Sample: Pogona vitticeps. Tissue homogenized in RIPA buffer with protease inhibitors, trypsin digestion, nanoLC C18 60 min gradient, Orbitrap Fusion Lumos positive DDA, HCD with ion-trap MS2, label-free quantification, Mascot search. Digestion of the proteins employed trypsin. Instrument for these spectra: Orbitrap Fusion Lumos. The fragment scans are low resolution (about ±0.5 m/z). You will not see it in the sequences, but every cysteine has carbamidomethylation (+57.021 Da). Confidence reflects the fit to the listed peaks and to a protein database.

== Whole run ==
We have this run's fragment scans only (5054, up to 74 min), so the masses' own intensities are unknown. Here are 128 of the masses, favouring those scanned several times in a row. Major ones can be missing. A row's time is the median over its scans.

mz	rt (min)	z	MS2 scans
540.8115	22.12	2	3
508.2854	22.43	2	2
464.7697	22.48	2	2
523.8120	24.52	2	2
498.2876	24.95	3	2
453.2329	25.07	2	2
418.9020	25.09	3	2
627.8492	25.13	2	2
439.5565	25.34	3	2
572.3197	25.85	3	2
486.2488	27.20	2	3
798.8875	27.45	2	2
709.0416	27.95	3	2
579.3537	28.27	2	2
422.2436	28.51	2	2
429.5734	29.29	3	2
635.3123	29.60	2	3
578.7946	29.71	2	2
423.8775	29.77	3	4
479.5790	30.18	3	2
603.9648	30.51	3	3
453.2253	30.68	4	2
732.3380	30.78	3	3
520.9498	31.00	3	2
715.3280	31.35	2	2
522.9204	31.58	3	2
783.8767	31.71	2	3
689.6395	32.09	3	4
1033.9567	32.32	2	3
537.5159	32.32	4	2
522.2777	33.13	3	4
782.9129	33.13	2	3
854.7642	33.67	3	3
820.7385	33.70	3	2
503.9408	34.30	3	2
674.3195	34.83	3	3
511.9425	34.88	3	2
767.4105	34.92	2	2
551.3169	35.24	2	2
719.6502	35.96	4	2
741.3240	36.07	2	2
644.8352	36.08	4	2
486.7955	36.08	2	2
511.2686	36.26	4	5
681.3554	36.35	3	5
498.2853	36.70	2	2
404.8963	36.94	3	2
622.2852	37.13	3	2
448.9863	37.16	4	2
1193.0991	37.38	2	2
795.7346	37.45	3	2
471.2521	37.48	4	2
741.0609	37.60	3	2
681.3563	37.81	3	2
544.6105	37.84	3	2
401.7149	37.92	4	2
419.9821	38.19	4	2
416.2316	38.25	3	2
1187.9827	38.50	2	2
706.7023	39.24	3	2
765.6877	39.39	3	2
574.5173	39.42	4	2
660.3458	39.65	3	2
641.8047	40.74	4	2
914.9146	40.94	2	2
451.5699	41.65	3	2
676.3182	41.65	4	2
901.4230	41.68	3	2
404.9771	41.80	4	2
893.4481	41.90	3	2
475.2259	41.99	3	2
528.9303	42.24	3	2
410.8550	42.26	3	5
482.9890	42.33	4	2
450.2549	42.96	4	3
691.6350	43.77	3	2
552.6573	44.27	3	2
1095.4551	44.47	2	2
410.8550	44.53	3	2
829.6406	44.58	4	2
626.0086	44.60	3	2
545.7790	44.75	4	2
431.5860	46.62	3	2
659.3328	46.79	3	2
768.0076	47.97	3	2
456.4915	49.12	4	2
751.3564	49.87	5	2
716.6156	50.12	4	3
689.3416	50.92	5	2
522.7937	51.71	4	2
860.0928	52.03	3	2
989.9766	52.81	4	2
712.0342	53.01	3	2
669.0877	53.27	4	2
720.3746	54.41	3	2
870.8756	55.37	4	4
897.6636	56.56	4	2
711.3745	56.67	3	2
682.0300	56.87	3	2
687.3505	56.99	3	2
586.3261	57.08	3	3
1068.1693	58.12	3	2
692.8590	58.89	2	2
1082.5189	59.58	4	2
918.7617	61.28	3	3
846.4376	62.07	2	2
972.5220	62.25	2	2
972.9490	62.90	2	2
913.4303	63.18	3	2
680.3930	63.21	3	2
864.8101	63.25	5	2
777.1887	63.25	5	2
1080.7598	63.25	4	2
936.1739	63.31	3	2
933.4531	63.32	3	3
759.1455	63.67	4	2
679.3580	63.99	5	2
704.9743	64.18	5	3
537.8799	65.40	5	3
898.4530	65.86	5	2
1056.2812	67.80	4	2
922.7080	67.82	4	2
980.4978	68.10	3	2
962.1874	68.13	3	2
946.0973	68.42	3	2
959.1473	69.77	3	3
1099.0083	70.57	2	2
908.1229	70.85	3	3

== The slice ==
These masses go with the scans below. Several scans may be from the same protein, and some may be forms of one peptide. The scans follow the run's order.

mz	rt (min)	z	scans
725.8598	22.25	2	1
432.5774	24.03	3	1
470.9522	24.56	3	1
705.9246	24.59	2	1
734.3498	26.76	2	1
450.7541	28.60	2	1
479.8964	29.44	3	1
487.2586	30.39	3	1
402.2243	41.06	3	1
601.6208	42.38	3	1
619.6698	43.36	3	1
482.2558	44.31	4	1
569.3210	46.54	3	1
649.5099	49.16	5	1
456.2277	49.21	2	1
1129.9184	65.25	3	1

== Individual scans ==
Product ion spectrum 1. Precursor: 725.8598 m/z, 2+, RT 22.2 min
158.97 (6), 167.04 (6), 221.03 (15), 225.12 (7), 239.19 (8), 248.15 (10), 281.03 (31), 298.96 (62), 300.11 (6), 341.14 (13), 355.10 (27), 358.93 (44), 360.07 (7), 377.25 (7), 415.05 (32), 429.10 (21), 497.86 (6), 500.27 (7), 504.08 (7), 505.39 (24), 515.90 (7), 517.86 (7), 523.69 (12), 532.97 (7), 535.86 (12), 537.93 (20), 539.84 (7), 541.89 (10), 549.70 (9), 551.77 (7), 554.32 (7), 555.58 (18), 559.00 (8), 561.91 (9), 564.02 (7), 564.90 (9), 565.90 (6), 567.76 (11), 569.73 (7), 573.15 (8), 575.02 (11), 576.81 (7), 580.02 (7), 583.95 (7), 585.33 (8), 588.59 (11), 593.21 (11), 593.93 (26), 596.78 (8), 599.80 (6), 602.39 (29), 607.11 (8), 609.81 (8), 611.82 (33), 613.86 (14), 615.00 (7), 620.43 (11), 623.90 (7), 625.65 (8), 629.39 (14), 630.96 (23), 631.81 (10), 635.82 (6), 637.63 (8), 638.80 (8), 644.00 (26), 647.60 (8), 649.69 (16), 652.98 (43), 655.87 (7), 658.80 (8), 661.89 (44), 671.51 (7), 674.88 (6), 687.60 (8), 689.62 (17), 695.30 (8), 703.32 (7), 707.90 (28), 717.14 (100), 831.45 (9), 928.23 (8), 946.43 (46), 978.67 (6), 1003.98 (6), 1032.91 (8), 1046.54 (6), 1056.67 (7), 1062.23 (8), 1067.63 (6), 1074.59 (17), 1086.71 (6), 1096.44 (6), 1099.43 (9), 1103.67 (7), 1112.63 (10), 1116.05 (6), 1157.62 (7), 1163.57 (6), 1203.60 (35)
Assignments: no assignments
Proposed sequence: unassigned

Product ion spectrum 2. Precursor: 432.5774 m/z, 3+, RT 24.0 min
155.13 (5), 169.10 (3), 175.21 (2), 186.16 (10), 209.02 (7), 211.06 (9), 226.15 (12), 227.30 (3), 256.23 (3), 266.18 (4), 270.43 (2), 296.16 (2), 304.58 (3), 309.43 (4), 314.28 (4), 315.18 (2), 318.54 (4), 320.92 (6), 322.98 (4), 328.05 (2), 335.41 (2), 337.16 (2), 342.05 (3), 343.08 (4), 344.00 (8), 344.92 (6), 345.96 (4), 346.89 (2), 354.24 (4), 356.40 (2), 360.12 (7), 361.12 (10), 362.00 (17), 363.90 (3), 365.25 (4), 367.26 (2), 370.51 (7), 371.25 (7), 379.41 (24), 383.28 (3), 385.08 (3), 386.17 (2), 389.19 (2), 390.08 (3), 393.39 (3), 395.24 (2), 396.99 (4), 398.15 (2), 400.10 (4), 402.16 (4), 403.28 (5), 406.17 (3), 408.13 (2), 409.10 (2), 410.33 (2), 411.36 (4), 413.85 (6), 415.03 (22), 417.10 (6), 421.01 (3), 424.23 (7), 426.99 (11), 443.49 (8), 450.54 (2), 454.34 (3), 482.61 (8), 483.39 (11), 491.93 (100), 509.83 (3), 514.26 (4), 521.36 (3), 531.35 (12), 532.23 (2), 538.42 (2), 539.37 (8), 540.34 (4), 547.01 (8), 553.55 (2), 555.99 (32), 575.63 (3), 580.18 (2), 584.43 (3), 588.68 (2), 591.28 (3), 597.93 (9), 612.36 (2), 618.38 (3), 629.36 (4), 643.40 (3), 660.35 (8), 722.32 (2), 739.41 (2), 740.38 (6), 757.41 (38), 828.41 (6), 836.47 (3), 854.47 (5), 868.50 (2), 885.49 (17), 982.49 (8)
Assignments:
| m/z | ion |
|---|---|
| 531.35 | y4 |
| 660.35 | y5 |
| 757.41 | y6 |
| 379.41 | y6^2 |
| 828.41 | y7 |
| 415.03 | y7^2 |
| 885.49 | y8 |
| 443.49 | y8^2 |
| 982.49 | y9 |
| 491.93 | y9^2 |
| 555.99 | y10^2 |
| 186.16 | b2 |
| 314.28 | b3 |
| 411.36 | b4 |
| 539.37 | b6 |
| 169.10 | b2-17 |
| 426.99 | p-18^3 |
| 532.23 | y4 13C |
| 540.34 | b6 13C |
Proposed sequence: GKKPGAPENRNK - 99%

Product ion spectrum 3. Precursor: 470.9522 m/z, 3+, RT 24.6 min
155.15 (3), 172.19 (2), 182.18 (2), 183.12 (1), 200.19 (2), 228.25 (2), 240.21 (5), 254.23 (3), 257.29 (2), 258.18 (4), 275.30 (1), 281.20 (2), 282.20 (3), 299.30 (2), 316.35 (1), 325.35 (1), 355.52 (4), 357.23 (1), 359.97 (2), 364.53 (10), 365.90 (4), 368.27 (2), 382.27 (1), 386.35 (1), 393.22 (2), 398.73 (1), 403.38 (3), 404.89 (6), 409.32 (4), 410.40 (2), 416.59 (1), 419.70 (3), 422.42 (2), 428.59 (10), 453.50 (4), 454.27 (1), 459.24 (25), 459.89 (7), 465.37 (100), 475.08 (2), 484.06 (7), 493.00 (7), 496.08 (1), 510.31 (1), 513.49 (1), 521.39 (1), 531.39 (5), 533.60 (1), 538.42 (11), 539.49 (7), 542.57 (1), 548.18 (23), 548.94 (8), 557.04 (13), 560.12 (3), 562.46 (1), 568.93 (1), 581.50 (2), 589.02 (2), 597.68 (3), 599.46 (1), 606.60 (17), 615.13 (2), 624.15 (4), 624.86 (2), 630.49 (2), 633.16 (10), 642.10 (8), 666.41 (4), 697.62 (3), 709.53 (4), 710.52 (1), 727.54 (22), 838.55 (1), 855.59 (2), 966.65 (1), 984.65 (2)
Assignments:
| m/z | ion |
|---|---|
| 403.38 | y3 |
| 531.39 | y4 |
| 630.49 | y5 |
| 727.54 | y6 |
| 364.53 | y6^2 |
| 855.59 | y7 |
| 984.65 | y8 |
| 493.00 | y8^2 |
| 557.04 | y9^2 |
| 606.60 | y10^2 |
| 642.10 | y11^2 |
| 299.30 | b3 |
| 258.18 | y2-17 |
| 282.20 | b3-17 |
| 538.42 | b5-18 |
| 666.41 | b6-18 |
| 428.59 | y7^2 or y11^3 |
| 548.18 | y9-18^2 or y9-17^2 |
| 633.16 | b11^2 or y11-18^2 |
| 465.37 | p-18^3 |
Proposed sequence: QAVQEKPVKKQK - 99%

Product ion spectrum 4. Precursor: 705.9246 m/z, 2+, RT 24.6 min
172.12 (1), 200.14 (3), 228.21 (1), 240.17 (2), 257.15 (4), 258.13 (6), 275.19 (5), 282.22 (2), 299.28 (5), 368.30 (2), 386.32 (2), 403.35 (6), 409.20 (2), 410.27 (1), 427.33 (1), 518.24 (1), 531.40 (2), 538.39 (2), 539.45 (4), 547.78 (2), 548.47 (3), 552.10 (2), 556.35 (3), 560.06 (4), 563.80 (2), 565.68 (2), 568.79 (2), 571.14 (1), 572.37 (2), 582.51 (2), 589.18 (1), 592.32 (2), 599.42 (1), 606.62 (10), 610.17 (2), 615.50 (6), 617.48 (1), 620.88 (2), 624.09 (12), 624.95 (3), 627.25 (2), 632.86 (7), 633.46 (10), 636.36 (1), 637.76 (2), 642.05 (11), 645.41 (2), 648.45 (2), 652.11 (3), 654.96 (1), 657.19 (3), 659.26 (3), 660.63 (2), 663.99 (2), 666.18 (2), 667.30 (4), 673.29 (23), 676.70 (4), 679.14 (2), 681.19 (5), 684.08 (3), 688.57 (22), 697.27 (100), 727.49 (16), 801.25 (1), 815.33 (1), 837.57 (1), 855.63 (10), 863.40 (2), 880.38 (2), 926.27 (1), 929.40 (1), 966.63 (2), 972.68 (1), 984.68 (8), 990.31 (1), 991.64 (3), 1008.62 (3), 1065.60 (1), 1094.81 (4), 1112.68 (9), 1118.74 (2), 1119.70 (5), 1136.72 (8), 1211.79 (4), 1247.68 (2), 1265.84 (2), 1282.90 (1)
The same neutral mass as scan 3, in a different charge state and at about the same time. The peaks in common include scan 3's b3, y3, y4, y6, y7, y8, y10^2 and y11^2.
Assignments:
| m/z | ion |
|---|---|
| 275.19 | y2 |
| 403.35 | y3 |
| 531.40 | y4 |
| 727.49 | y6 |
| 855.63 | y7 |
| 984.68 | y8 |
| 1112.68 | y9 |
| 1211.79 | y10 |
| 606.62 | y10^2 |
| 642.05 | y11^2 |
| 200.14 | b2 |
| 299.28 | b3 |
| 556.35 | b5 |
| 880.38 | b8 |
| 1008.62 | b9 |
| 1136.72 | b10 |
| 257.15 | y2-18 |
| 258.13 | y2-17 |
| 1094.81 | y9-18 |
| 667.30 | b6-17 |
| 991.64 | b9-17 |
| 1118.74 | b10-18 |
| 1119.70 | b10-17 |
| 624.09 | b11-18^2 |
| 697.27 | p-18^2 |
Proposed sequence: QAVQEKPVKKQK - 99%

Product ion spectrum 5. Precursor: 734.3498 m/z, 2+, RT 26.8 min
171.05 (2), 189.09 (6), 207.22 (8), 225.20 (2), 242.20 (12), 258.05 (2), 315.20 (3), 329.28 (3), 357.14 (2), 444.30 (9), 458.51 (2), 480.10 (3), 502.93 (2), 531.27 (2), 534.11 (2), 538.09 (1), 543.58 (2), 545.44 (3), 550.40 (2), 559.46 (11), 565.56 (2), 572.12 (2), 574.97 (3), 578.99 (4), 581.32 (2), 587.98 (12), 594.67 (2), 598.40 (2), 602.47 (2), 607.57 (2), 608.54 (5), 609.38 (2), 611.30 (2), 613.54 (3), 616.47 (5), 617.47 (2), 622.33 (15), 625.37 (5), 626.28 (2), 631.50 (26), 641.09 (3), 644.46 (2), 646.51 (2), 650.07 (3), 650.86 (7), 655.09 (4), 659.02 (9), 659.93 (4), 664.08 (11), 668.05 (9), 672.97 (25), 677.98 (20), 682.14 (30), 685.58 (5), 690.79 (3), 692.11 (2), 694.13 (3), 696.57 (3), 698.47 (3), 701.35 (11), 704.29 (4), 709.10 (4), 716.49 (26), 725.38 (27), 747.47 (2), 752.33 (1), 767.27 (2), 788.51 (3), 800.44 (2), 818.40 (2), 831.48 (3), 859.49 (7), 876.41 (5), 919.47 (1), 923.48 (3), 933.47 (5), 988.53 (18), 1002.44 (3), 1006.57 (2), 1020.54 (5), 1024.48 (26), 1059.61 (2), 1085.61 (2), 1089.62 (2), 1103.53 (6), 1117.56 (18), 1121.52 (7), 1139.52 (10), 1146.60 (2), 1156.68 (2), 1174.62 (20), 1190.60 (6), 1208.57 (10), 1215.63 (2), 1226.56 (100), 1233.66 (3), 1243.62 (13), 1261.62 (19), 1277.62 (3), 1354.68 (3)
Assignments:
| m/z | ion |
|---|---|
| 207.22 | y2 |
| 480.10 | y5 |
| 923.48 | y9 |
| 1024.48 | y10 |
| 1139.52 | y11 |
| 1226.56 | y12 |
| 1354.68 | y13 |
| 677.98 | y13^2 |
| 242.20 | b2 |
| 329.28 | b3 |
| 444.30 | b4 |
| 545.44 | b5 |
| 701.35 | b6 |
| 788.51 | b7 |
| 859.49 | b8 |
| 988.53 | b9 |
| 1117.56 | b10 |
| 559.46 | b10^2 |
| 1174.62 | b11 |
| 587.98 | b11^2 |
| 1261.62 | b12 |
| 631.50 | b12^2 |
| 682.14 | b13^2 |
| 189.09 | y2-18 |
| 1121.52 | y11-18 |
| 1208.57 | y12-18 |
| 225.20 | b2-17 |
| 1243.62 | b12-18 |
| 672.97 | b13-18^2 |
| 831.48 | a8 |
| 1089.62 | a10 |
| 1146.60 | a11 |
| 1233.66 | a12 |
| 725.38 | p-18^2 |
Proposed sequence: LKSDTRSAEEGSTS - 99%

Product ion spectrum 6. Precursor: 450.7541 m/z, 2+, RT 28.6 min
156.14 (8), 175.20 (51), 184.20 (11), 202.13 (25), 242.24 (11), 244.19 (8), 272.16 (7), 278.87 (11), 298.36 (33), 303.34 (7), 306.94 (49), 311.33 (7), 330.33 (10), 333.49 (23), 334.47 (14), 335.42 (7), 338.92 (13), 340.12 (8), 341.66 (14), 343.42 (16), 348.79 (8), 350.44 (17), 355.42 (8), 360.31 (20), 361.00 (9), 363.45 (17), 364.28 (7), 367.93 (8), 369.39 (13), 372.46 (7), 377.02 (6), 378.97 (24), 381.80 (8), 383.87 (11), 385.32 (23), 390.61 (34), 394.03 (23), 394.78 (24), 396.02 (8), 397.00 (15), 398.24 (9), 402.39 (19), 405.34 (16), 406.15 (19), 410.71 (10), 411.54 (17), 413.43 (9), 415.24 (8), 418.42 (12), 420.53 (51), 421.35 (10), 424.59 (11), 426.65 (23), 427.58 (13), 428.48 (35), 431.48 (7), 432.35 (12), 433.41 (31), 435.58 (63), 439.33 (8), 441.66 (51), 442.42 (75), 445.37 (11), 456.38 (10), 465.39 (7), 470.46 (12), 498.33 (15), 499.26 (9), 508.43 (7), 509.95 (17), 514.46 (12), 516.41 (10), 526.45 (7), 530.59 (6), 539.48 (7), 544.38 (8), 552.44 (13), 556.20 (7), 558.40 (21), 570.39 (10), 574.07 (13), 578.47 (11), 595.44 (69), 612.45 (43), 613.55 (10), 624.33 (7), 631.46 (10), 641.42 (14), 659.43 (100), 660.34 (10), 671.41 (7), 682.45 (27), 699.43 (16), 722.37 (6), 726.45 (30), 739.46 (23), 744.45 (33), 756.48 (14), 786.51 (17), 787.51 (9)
Assignments:
| m/z | ion |
|---|---|
| 175.20 | y1 |
| 445.37 | y3 |
| 544.38 | y4 |
| 659.43 | y5 |
| 242.24 | b2 |
| 456.38 | b4 |
| 612.45 | b5 |
| 306.94 | b5^2 |
| 726.45 | b6 |
| 272.16 | y2-17 |
| 526.45 | y4-18 |
| 441.66 | p-18^2 |
| 613.55 | b5 13C |
| 660.34 | y5 13C |
Proposed sequence: LQDVRNR - 25%; or IQVDRNR - 25%

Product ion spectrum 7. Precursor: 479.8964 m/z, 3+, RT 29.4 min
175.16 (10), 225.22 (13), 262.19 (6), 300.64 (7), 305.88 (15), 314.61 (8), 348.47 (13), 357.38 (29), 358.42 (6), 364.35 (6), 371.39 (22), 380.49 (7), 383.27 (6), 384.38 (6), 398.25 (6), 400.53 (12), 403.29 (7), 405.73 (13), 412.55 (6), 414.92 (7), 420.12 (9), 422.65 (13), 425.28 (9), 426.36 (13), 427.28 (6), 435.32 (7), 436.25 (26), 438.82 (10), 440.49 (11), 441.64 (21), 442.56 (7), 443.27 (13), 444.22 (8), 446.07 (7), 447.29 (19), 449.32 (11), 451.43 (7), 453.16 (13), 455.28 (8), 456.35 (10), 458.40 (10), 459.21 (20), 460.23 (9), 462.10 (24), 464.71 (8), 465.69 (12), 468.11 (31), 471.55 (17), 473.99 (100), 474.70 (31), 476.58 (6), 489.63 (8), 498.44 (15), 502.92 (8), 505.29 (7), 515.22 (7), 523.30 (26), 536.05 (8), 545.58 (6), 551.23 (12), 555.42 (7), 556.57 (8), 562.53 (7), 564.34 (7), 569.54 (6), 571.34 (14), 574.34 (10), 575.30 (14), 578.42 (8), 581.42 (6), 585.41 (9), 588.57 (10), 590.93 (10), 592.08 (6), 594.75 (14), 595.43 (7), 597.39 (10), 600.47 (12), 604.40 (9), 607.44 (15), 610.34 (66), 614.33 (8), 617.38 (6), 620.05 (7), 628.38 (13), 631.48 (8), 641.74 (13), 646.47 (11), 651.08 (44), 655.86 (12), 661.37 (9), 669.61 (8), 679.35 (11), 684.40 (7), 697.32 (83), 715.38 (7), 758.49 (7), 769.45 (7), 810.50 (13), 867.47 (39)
Assignments:
| m/z | ion |
|---|---|
| 175.16 | y1 |
| 262.19 | y2 |
| 436.25 | y4 |
| 523.30 | y5 |
| 610.34 | y6 |
| 697.32 | y7 |
| 810.50 | y8 |
| 867.47 | y9 |
| 498.44 | y10^2 |
| 607.44 | y12^2 |
| 651.08 | y13^2 |
| 225.22 | b2 |
| 443.27 | b4 |
| 571.34 | b5 |
| 628.38 | b6 |
| 371.39 | b7^2 |
| 414.92 | b8^2 |
| 458.40 | b9^2 |
| 505.29 | y5-18 |
| 405.73 | y8^2 or b8-18^2 |
| 473.99 | p-18^3 |
Proposed sequence: HSSMKGLSSSSSSR - 99%

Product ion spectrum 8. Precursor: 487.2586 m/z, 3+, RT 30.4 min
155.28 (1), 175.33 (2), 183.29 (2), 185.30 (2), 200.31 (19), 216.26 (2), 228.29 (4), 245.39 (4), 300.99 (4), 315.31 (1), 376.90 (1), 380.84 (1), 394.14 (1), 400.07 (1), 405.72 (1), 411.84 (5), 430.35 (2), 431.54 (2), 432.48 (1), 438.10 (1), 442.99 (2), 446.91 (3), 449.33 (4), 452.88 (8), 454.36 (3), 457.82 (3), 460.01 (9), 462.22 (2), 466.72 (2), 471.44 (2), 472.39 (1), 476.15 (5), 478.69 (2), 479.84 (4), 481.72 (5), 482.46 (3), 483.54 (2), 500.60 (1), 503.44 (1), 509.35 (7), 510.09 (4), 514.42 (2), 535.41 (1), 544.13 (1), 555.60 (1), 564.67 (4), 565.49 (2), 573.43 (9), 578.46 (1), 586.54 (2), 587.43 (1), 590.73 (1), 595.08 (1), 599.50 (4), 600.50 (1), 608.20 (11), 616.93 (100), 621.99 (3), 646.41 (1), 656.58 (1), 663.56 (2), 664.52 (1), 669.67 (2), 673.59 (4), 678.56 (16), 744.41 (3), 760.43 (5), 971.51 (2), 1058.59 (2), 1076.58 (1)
Assignments:
| m/z | ion |
|---|---|
| 431.54 | y7^2 |
| 460.01 | y8^2 |
| 509.35 | y9^2 |
| 573.43 | y10^2 |
| 616.93 | y11^2 |
| 673.59 | y12^2 |
| 228.29 | b2 |
| 599.50 | b6 |
| 200.31 | a2 |
| 608.20 | y11-18^2 or y11-17^2 |
| 600.50 | b6 13C |
Proposed sequence: NISQVGKEDGTRR - 99%

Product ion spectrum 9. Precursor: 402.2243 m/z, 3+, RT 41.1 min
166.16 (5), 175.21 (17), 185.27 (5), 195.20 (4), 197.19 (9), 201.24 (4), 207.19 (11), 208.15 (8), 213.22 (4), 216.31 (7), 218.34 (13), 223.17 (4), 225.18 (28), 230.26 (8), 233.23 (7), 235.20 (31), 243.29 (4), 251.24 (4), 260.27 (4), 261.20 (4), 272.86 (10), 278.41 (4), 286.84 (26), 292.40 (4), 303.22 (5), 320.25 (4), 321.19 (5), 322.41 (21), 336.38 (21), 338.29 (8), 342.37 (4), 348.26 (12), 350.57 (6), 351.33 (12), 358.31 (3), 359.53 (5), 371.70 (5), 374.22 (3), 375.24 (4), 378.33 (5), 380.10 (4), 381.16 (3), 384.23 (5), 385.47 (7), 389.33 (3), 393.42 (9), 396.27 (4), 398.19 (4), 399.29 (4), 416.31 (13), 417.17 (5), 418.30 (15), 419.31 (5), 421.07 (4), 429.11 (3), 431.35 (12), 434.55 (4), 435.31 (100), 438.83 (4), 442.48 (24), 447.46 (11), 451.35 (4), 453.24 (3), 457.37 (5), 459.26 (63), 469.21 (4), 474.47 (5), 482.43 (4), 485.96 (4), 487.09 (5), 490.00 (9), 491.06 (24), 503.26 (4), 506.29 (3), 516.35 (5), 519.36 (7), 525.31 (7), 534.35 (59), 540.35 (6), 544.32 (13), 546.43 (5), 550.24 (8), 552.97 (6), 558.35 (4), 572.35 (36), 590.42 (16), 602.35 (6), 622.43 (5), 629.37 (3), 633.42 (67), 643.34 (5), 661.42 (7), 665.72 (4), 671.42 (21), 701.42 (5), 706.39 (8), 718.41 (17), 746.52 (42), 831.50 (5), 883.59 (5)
Assignments:
| m/z | ion |
|---|---|
| 175.21 | y1 |
| 338.29 | y2 |
| 435.31 | y3 |
| 218.34 | y3^2 |
| 534.35 | y4 |
| 633.42 | y5 |
| 746.52 | y6 |
| 883.59 | y7 |
| 442.48 | y7^2 |
| 491.06 | y8^2 |
| 225.18 | b2 |
| 459.26 | b4 |
| 572.35 | b5 |
| 286.84 | b5^2 |
| 671.42 | b6 |
| 336.38 | b6^2 |
| 418.30 | y3-17 |
| 207.19 | b2-18 |
| 197.19 | a2 |
| 419.31 | y3-17 13C |
Proposed sequence: SHPHIVVPYR - 99%

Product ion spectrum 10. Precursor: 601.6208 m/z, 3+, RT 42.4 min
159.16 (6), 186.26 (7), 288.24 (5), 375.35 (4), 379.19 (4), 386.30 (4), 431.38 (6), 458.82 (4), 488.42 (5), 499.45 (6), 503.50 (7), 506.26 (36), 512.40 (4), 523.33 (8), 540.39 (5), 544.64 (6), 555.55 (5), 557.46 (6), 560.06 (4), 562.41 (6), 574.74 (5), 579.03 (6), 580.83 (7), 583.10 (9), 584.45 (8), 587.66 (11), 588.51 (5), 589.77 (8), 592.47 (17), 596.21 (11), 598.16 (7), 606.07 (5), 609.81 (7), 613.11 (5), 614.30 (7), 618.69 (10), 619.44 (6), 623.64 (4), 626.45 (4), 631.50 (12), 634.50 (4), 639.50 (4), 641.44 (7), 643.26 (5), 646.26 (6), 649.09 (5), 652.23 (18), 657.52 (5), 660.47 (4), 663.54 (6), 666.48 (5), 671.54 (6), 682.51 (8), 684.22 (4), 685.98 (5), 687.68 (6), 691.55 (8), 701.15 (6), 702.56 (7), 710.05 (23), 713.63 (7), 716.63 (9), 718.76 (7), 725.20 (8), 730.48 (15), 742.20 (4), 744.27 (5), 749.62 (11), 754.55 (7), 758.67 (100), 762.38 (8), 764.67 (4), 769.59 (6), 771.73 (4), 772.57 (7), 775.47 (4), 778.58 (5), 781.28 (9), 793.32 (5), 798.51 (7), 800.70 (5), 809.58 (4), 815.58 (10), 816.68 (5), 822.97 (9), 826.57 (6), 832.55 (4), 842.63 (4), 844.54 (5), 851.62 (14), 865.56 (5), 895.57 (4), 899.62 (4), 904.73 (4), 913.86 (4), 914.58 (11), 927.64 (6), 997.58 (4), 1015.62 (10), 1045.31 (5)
Assignments:
| m/z | ion |
|---|---|
| 375.35 | y3 |
| 587.66 | y10^2 |
| 652.23 | y11^2 |
| 710.05 | y12^2 |
| 506.26 | y13^3 |
| 822.97 | y14^2 |
| 851.62 | y15^2 |
| 159.16 | b2 |
| 1045.31 | b10 |
| 749.62 | b14-18^2 or y13-18^2 |
Proposed sequence: TGEPDEEEGTLRNSIR - 99%

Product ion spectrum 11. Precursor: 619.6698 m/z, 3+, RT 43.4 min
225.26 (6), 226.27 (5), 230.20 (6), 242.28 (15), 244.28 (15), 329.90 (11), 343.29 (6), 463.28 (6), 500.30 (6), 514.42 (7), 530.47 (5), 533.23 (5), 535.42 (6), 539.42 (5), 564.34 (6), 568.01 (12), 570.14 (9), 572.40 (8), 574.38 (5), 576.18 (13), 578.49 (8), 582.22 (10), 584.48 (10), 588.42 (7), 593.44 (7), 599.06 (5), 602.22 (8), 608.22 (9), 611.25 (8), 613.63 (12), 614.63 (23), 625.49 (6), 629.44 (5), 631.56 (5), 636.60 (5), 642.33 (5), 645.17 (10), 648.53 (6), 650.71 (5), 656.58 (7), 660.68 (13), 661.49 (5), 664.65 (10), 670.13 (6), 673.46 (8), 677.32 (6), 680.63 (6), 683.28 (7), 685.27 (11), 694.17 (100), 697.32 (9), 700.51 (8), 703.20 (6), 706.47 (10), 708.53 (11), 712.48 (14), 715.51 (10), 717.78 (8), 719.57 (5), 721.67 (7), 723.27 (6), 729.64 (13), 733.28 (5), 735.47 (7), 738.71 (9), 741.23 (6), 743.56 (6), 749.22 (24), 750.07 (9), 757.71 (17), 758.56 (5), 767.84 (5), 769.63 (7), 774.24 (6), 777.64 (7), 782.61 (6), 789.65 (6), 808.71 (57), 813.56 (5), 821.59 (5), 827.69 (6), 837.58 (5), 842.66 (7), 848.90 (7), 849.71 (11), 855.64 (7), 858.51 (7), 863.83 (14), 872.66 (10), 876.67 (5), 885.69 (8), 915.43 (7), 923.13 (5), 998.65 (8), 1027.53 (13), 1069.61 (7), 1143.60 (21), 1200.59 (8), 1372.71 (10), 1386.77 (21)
Assignments:
| m/z | ion |
|---|---|
| 244.28 | y2 |
| 514.42 | y5 |
| 998.65 | y9 |
| 1069.61 | y10 |
| 535.42 | y10^2 |
| 1386.77 | y13 |
| 694.17 | y13^2 |
| 808.71 | y15^2 |
| 872.66 | y16^2 |
| 582.22 | y16^3 |
| 242.28 | b2 |
| 343.29 | b3 |
| 625.49 | b6 |
Proposed sequence: IQTQPGYANTLRQAAPK - 99%

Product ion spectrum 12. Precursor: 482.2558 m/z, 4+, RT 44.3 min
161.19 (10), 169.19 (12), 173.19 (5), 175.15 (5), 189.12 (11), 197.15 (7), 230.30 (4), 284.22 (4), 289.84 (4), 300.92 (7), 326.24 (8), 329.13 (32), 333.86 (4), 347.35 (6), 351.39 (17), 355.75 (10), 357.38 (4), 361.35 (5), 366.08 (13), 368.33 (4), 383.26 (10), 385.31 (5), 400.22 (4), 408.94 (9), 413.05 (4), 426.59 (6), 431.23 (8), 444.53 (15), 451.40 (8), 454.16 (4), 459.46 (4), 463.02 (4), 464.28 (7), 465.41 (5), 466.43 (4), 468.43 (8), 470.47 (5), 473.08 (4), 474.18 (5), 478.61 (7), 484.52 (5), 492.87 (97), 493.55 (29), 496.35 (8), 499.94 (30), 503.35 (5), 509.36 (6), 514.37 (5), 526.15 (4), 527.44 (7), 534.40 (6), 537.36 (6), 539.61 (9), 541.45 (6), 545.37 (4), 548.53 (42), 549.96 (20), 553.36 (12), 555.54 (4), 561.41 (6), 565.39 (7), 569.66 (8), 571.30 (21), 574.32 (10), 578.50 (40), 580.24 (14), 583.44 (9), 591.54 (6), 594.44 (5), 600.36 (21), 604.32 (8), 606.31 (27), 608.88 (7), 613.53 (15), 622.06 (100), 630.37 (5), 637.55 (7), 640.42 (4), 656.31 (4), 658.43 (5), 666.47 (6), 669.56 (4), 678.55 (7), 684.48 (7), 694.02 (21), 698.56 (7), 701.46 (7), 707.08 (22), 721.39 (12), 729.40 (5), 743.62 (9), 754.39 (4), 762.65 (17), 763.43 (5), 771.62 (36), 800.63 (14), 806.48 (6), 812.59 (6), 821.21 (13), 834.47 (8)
Assignments:
| m/z | ion |
|---|---|
| 175.15 | y1 |
| 459.46 | y3 |
| 701.46 | y5 |
| 351.39 | y5^2 |
| 444.53 | y7^2 |
| 492.87 | y8^2 |
| 549.96 | y9^2 |
| 578.50 | y10^2 |
| 622.06 | y11^2 |
| 707.08 | y13^2 |
| 771.62 | y14^2 |
| 821.21 | y15^2 |
| 580.24 | y16^3 |
| 189.12 | b2 |
| 385.31 | b4 |
| 514.37 | b5 |
| 571.30 | b6 |
| 161.19 | a2 |
Proposed sequence: TSPVEGLSGNPADLEKRR - 99%

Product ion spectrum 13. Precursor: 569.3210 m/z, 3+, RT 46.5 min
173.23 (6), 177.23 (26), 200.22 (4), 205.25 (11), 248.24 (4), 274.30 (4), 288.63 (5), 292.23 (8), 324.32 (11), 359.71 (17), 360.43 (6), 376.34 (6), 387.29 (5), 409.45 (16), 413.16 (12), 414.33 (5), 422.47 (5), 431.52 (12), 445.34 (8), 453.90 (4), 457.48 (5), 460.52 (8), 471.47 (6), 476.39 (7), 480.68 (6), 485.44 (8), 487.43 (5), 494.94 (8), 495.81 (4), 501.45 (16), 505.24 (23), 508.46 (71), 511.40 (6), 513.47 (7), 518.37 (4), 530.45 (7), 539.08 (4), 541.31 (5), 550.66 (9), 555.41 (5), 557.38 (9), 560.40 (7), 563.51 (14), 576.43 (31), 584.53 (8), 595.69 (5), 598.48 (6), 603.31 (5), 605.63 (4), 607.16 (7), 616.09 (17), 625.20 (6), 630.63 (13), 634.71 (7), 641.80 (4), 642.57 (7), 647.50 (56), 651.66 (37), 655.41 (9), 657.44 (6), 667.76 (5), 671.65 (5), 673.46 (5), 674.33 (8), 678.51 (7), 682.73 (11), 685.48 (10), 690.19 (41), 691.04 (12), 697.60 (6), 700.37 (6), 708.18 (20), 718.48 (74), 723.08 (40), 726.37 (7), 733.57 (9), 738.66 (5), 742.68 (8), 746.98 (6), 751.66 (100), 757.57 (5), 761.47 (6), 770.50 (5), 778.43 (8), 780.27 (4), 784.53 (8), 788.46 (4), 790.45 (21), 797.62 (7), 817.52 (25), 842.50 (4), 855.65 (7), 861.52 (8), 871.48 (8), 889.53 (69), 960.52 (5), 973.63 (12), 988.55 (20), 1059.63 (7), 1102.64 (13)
Assignments:
| m/z | ion |
|---|---|
| 248.24 | y2 |
| 376.34 | y3 |
| 505.24 | y4 |
| 576.43 | y5 |
| 647.50 | y6 |
| 324.32 | y6^2 |
| 718.48 | y7 |
| 359.71 | y7^2 |
| 817.52 | y8 |
| 409.45 | y8^2 |
| 973.63 | y10 |
| 1102.64 | y11 |
| 616.09 | y12^2 |
| 651.66 | y13^2 |
| 708.18 | y14^2 |
| 751.66 | y15^2 |
| 501.45 | y15^3 |
| 550.66 | y16^3 |
| 205.25 | b2 |
| 292.23 | b3 |
| 476.39 | b5 |
| 733.57 | b7 |
| 790.45 | b8 |
| 889.53 | b9 |
| 445.34 | b9^2 |
| 988.55 | b10 |
| 494.94 | b10^2 |
| 1059.63 | b11 |
| 530.45 | b11^2 |
| 871.48 | b9-18 |
| 177.23 | a2 |
| 563.51 | p-18^3 |
Proposed sequence: GFSIAKEGVVAAAEKTK - 99%

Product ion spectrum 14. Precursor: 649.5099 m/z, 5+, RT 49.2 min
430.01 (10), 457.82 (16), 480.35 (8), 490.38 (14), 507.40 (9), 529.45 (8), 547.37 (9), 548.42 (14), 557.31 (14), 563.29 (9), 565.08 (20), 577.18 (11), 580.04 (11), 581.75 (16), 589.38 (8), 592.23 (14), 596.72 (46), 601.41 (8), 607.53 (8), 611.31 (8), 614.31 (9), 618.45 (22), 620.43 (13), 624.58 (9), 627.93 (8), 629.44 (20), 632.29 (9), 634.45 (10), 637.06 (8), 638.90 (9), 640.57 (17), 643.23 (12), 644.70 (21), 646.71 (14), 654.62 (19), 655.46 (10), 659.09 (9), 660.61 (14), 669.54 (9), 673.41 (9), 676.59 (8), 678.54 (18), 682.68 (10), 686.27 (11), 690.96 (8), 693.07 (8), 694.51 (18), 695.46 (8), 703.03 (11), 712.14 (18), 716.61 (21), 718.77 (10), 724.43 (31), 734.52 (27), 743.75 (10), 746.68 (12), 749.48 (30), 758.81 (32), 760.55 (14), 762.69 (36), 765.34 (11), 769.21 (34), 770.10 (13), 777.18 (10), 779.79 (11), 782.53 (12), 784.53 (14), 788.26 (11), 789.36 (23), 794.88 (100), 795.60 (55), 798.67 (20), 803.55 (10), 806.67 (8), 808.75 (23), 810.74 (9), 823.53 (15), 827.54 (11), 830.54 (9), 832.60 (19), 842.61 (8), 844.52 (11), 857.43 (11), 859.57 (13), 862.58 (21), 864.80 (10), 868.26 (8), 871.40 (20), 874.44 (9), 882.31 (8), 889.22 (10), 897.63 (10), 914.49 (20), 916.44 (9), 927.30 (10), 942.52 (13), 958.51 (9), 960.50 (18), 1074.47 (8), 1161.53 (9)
Assignments:
| m/z | ion |
|---|---|
| 557.31 | y5 |
| 694.51 | y6 |
| 857.43 | y7 |
| 914.49 | y8 |
| 798.67 | y15^2 |
| 927.30 | y17^2 |
| 724.43 | y20^3 |
| 762.69 | y21^3 |
| 794.88 | y22^3 |
| 634.45 | b6 |
| 749.48 | b7 |
| 480.35 | b9^2 |
| 1074.47 | b10 |
| 1161.53 | b11 |
| 889.22 | b17^2 |
| 844.52 | b8-18 or b16-18^2 |
| 862.58 | b8 or y16^2 |
| 695.46 | y6 13C |
Proposed sequence: VSSSCLDLPDSTEEKGAPIETLGYHHASSR - 99%

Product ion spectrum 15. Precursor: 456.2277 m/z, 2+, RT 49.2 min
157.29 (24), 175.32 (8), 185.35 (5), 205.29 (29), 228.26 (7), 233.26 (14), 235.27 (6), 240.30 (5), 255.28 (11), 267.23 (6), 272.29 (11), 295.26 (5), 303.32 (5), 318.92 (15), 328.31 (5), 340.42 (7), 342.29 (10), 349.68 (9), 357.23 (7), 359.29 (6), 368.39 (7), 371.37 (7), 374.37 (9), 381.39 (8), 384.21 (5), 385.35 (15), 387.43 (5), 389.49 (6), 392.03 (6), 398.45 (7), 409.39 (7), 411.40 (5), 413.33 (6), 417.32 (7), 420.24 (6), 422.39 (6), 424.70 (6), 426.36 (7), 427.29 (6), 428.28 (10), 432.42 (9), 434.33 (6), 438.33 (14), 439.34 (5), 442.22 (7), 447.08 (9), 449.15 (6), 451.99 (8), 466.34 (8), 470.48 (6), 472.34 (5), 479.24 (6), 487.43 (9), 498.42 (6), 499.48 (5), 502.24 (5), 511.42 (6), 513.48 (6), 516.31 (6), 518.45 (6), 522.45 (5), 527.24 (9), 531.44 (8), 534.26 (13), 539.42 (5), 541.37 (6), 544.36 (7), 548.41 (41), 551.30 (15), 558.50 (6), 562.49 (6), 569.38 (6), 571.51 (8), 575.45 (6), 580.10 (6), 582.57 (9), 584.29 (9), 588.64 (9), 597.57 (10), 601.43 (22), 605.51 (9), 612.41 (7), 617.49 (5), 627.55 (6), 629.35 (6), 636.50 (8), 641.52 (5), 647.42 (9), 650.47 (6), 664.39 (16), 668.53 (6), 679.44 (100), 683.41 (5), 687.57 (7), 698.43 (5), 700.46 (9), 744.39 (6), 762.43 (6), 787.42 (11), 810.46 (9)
Assignments:
| m/z | ion |
|---|---|
| 175.32 | y1 |
| 272.29 | y2 |
| 385.35 | y3 |
| 548.41 | y4 |
| 679.44 | y5 |
| 810.46 | y6 |
| 233.26 | b2 |
| 527.24 | b4 |
Proposed sequence: TMMYIPR - 99%

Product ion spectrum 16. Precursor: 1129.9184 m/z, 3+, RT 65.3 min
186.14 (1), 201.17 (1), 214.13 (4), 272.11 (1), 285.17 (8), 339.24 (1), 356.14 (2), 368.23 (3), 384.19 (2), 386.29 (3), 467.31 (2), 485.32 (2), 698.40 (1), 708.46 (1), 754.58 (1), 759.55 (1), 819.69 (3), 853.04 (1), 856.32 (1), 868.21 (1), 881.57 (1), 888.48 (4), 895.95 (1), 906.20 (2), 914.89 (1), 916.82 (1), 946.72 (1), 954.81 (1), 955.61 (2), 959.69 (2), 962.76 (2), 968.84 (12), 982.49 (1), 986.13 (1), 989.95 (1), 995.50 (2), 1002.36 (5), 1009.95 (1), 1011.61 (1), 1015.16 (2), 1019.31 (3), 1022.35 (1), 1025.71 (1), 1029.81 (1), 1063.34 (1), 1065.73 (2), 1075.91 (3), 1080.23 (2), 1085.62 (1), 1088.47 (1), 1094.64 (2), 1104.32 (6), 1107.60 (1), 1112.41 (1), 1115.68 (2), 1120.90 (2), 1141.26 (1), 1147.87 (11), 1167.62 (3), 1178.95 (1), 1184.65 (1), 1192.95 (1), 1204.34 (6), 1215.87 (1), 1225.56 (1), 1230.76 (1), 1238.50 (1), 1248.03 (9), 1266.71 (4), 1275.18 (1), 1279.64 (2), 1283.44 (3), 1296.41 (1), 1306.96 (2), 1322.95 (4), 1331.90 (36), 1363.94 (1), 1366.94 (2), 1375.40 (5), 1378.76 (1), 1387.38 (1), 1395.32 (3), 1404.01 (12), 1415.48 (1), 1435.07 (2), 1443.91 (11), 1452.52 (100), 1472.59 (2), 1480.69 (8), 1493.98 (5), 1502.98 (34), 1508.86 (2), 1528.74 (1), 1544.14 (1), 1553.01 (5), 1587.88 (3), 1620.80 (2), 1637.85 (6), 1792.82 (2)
Assignments:
| m/z | ion |
|---|---|
| 1167.62 | y10 |
| 1637.85 | y14 |
| 819.69 | y14^2 |
| 1019.31 | y18^2 |
| 1075.91 | y19^2 |
| 1104.32 | y20^2 |
| 1147.87 | y21^2 |
| 1283.44 | y24^2 |
| 1331.90 | y25^2 |
| 888.48 | y25^3 |
| 1375.40 | y26^2 |
| 1404.01 | y27^2 |
| 1452.52 | y28^2 |
| 968.84 | y28^3 |
| 1502.98 | y29^2 |
| 1587.88 | y31^2 |
| 214.13 | b2 |
| 285.17 | b3 |
| 1493.98 | y29-18^2 |
| 1248.03 | y23^2 or b26-18^2 |
Proposed sequence: VNAVTPGSPASLSGLQVGDEIVEFGSVNARNFR - 99%

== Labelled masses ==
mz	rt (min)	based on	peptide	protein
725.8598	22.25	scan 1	not assigned	-
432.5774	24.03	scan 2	GKKPGAPENRNK	ATP2B4
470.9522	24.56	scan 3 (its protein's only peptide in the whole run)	QAVQEKPVKKQK	SUB1 (rests on one peptide)
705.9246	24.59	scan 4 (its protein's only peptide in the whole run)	QAVQEKPVKKQK	SUB1 (rests on one peptide)
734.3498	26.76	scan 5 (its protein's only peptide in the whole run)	LKSDTRSAEEGSTS	UNC13A (rests on one peptide)
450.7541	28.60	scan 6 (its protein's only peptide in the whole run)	LQDVRNR (only a guess)	ITSN2, if the peptide is right (rests on one peptide)
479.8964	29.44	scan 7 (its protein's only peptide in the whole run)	HSSMKGLSSSSSSR	RAPH1 (rests on one peptide)
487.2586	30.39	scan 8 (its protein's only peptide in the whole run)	NISQVGKEDGTRR	MLF1 (rests on one peptide)
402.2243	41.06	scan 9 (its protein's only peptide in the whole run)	SHPHIVVPYR	APP (rests on one peptide)
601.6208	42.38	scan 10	TGEPDEEEGTLRNSIR	FXYD domain-containing ion transport regulator (A0A6J0VC83)
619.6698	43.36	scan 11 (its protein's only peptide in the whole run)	IQTQPGYANTLRQAAPK	SLC25A3 (rests on one peptide)
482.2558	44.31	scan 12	TSPVEGLSGNPADLEKRR	ATP2B4
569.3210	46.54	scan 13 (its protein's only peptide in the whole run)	GFSIAKEGVVAAAEKTK	SNCG (rests on one peptide)
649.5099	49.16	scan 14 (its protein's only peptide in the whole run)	VSSSCLDLPDSTEEKGAPIETLGYHHASSR	RPRD2 (rests on one peptide)
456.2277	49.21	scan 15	TMMYIPR	COX4I1
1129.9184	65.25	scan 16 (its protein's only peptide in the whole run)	VNAVTPGSPASLSGLQVGDEIVEFGSVNARNFR	PSMD9 (rests on one peptide)

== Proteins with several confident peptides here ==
- Scans 2 and 12: 2 peptides of Calcium-transporting ATPase (ATP2B4, A0ABM5G715). These scans cover residues 61-78 and 302-313 of its 1247 residues.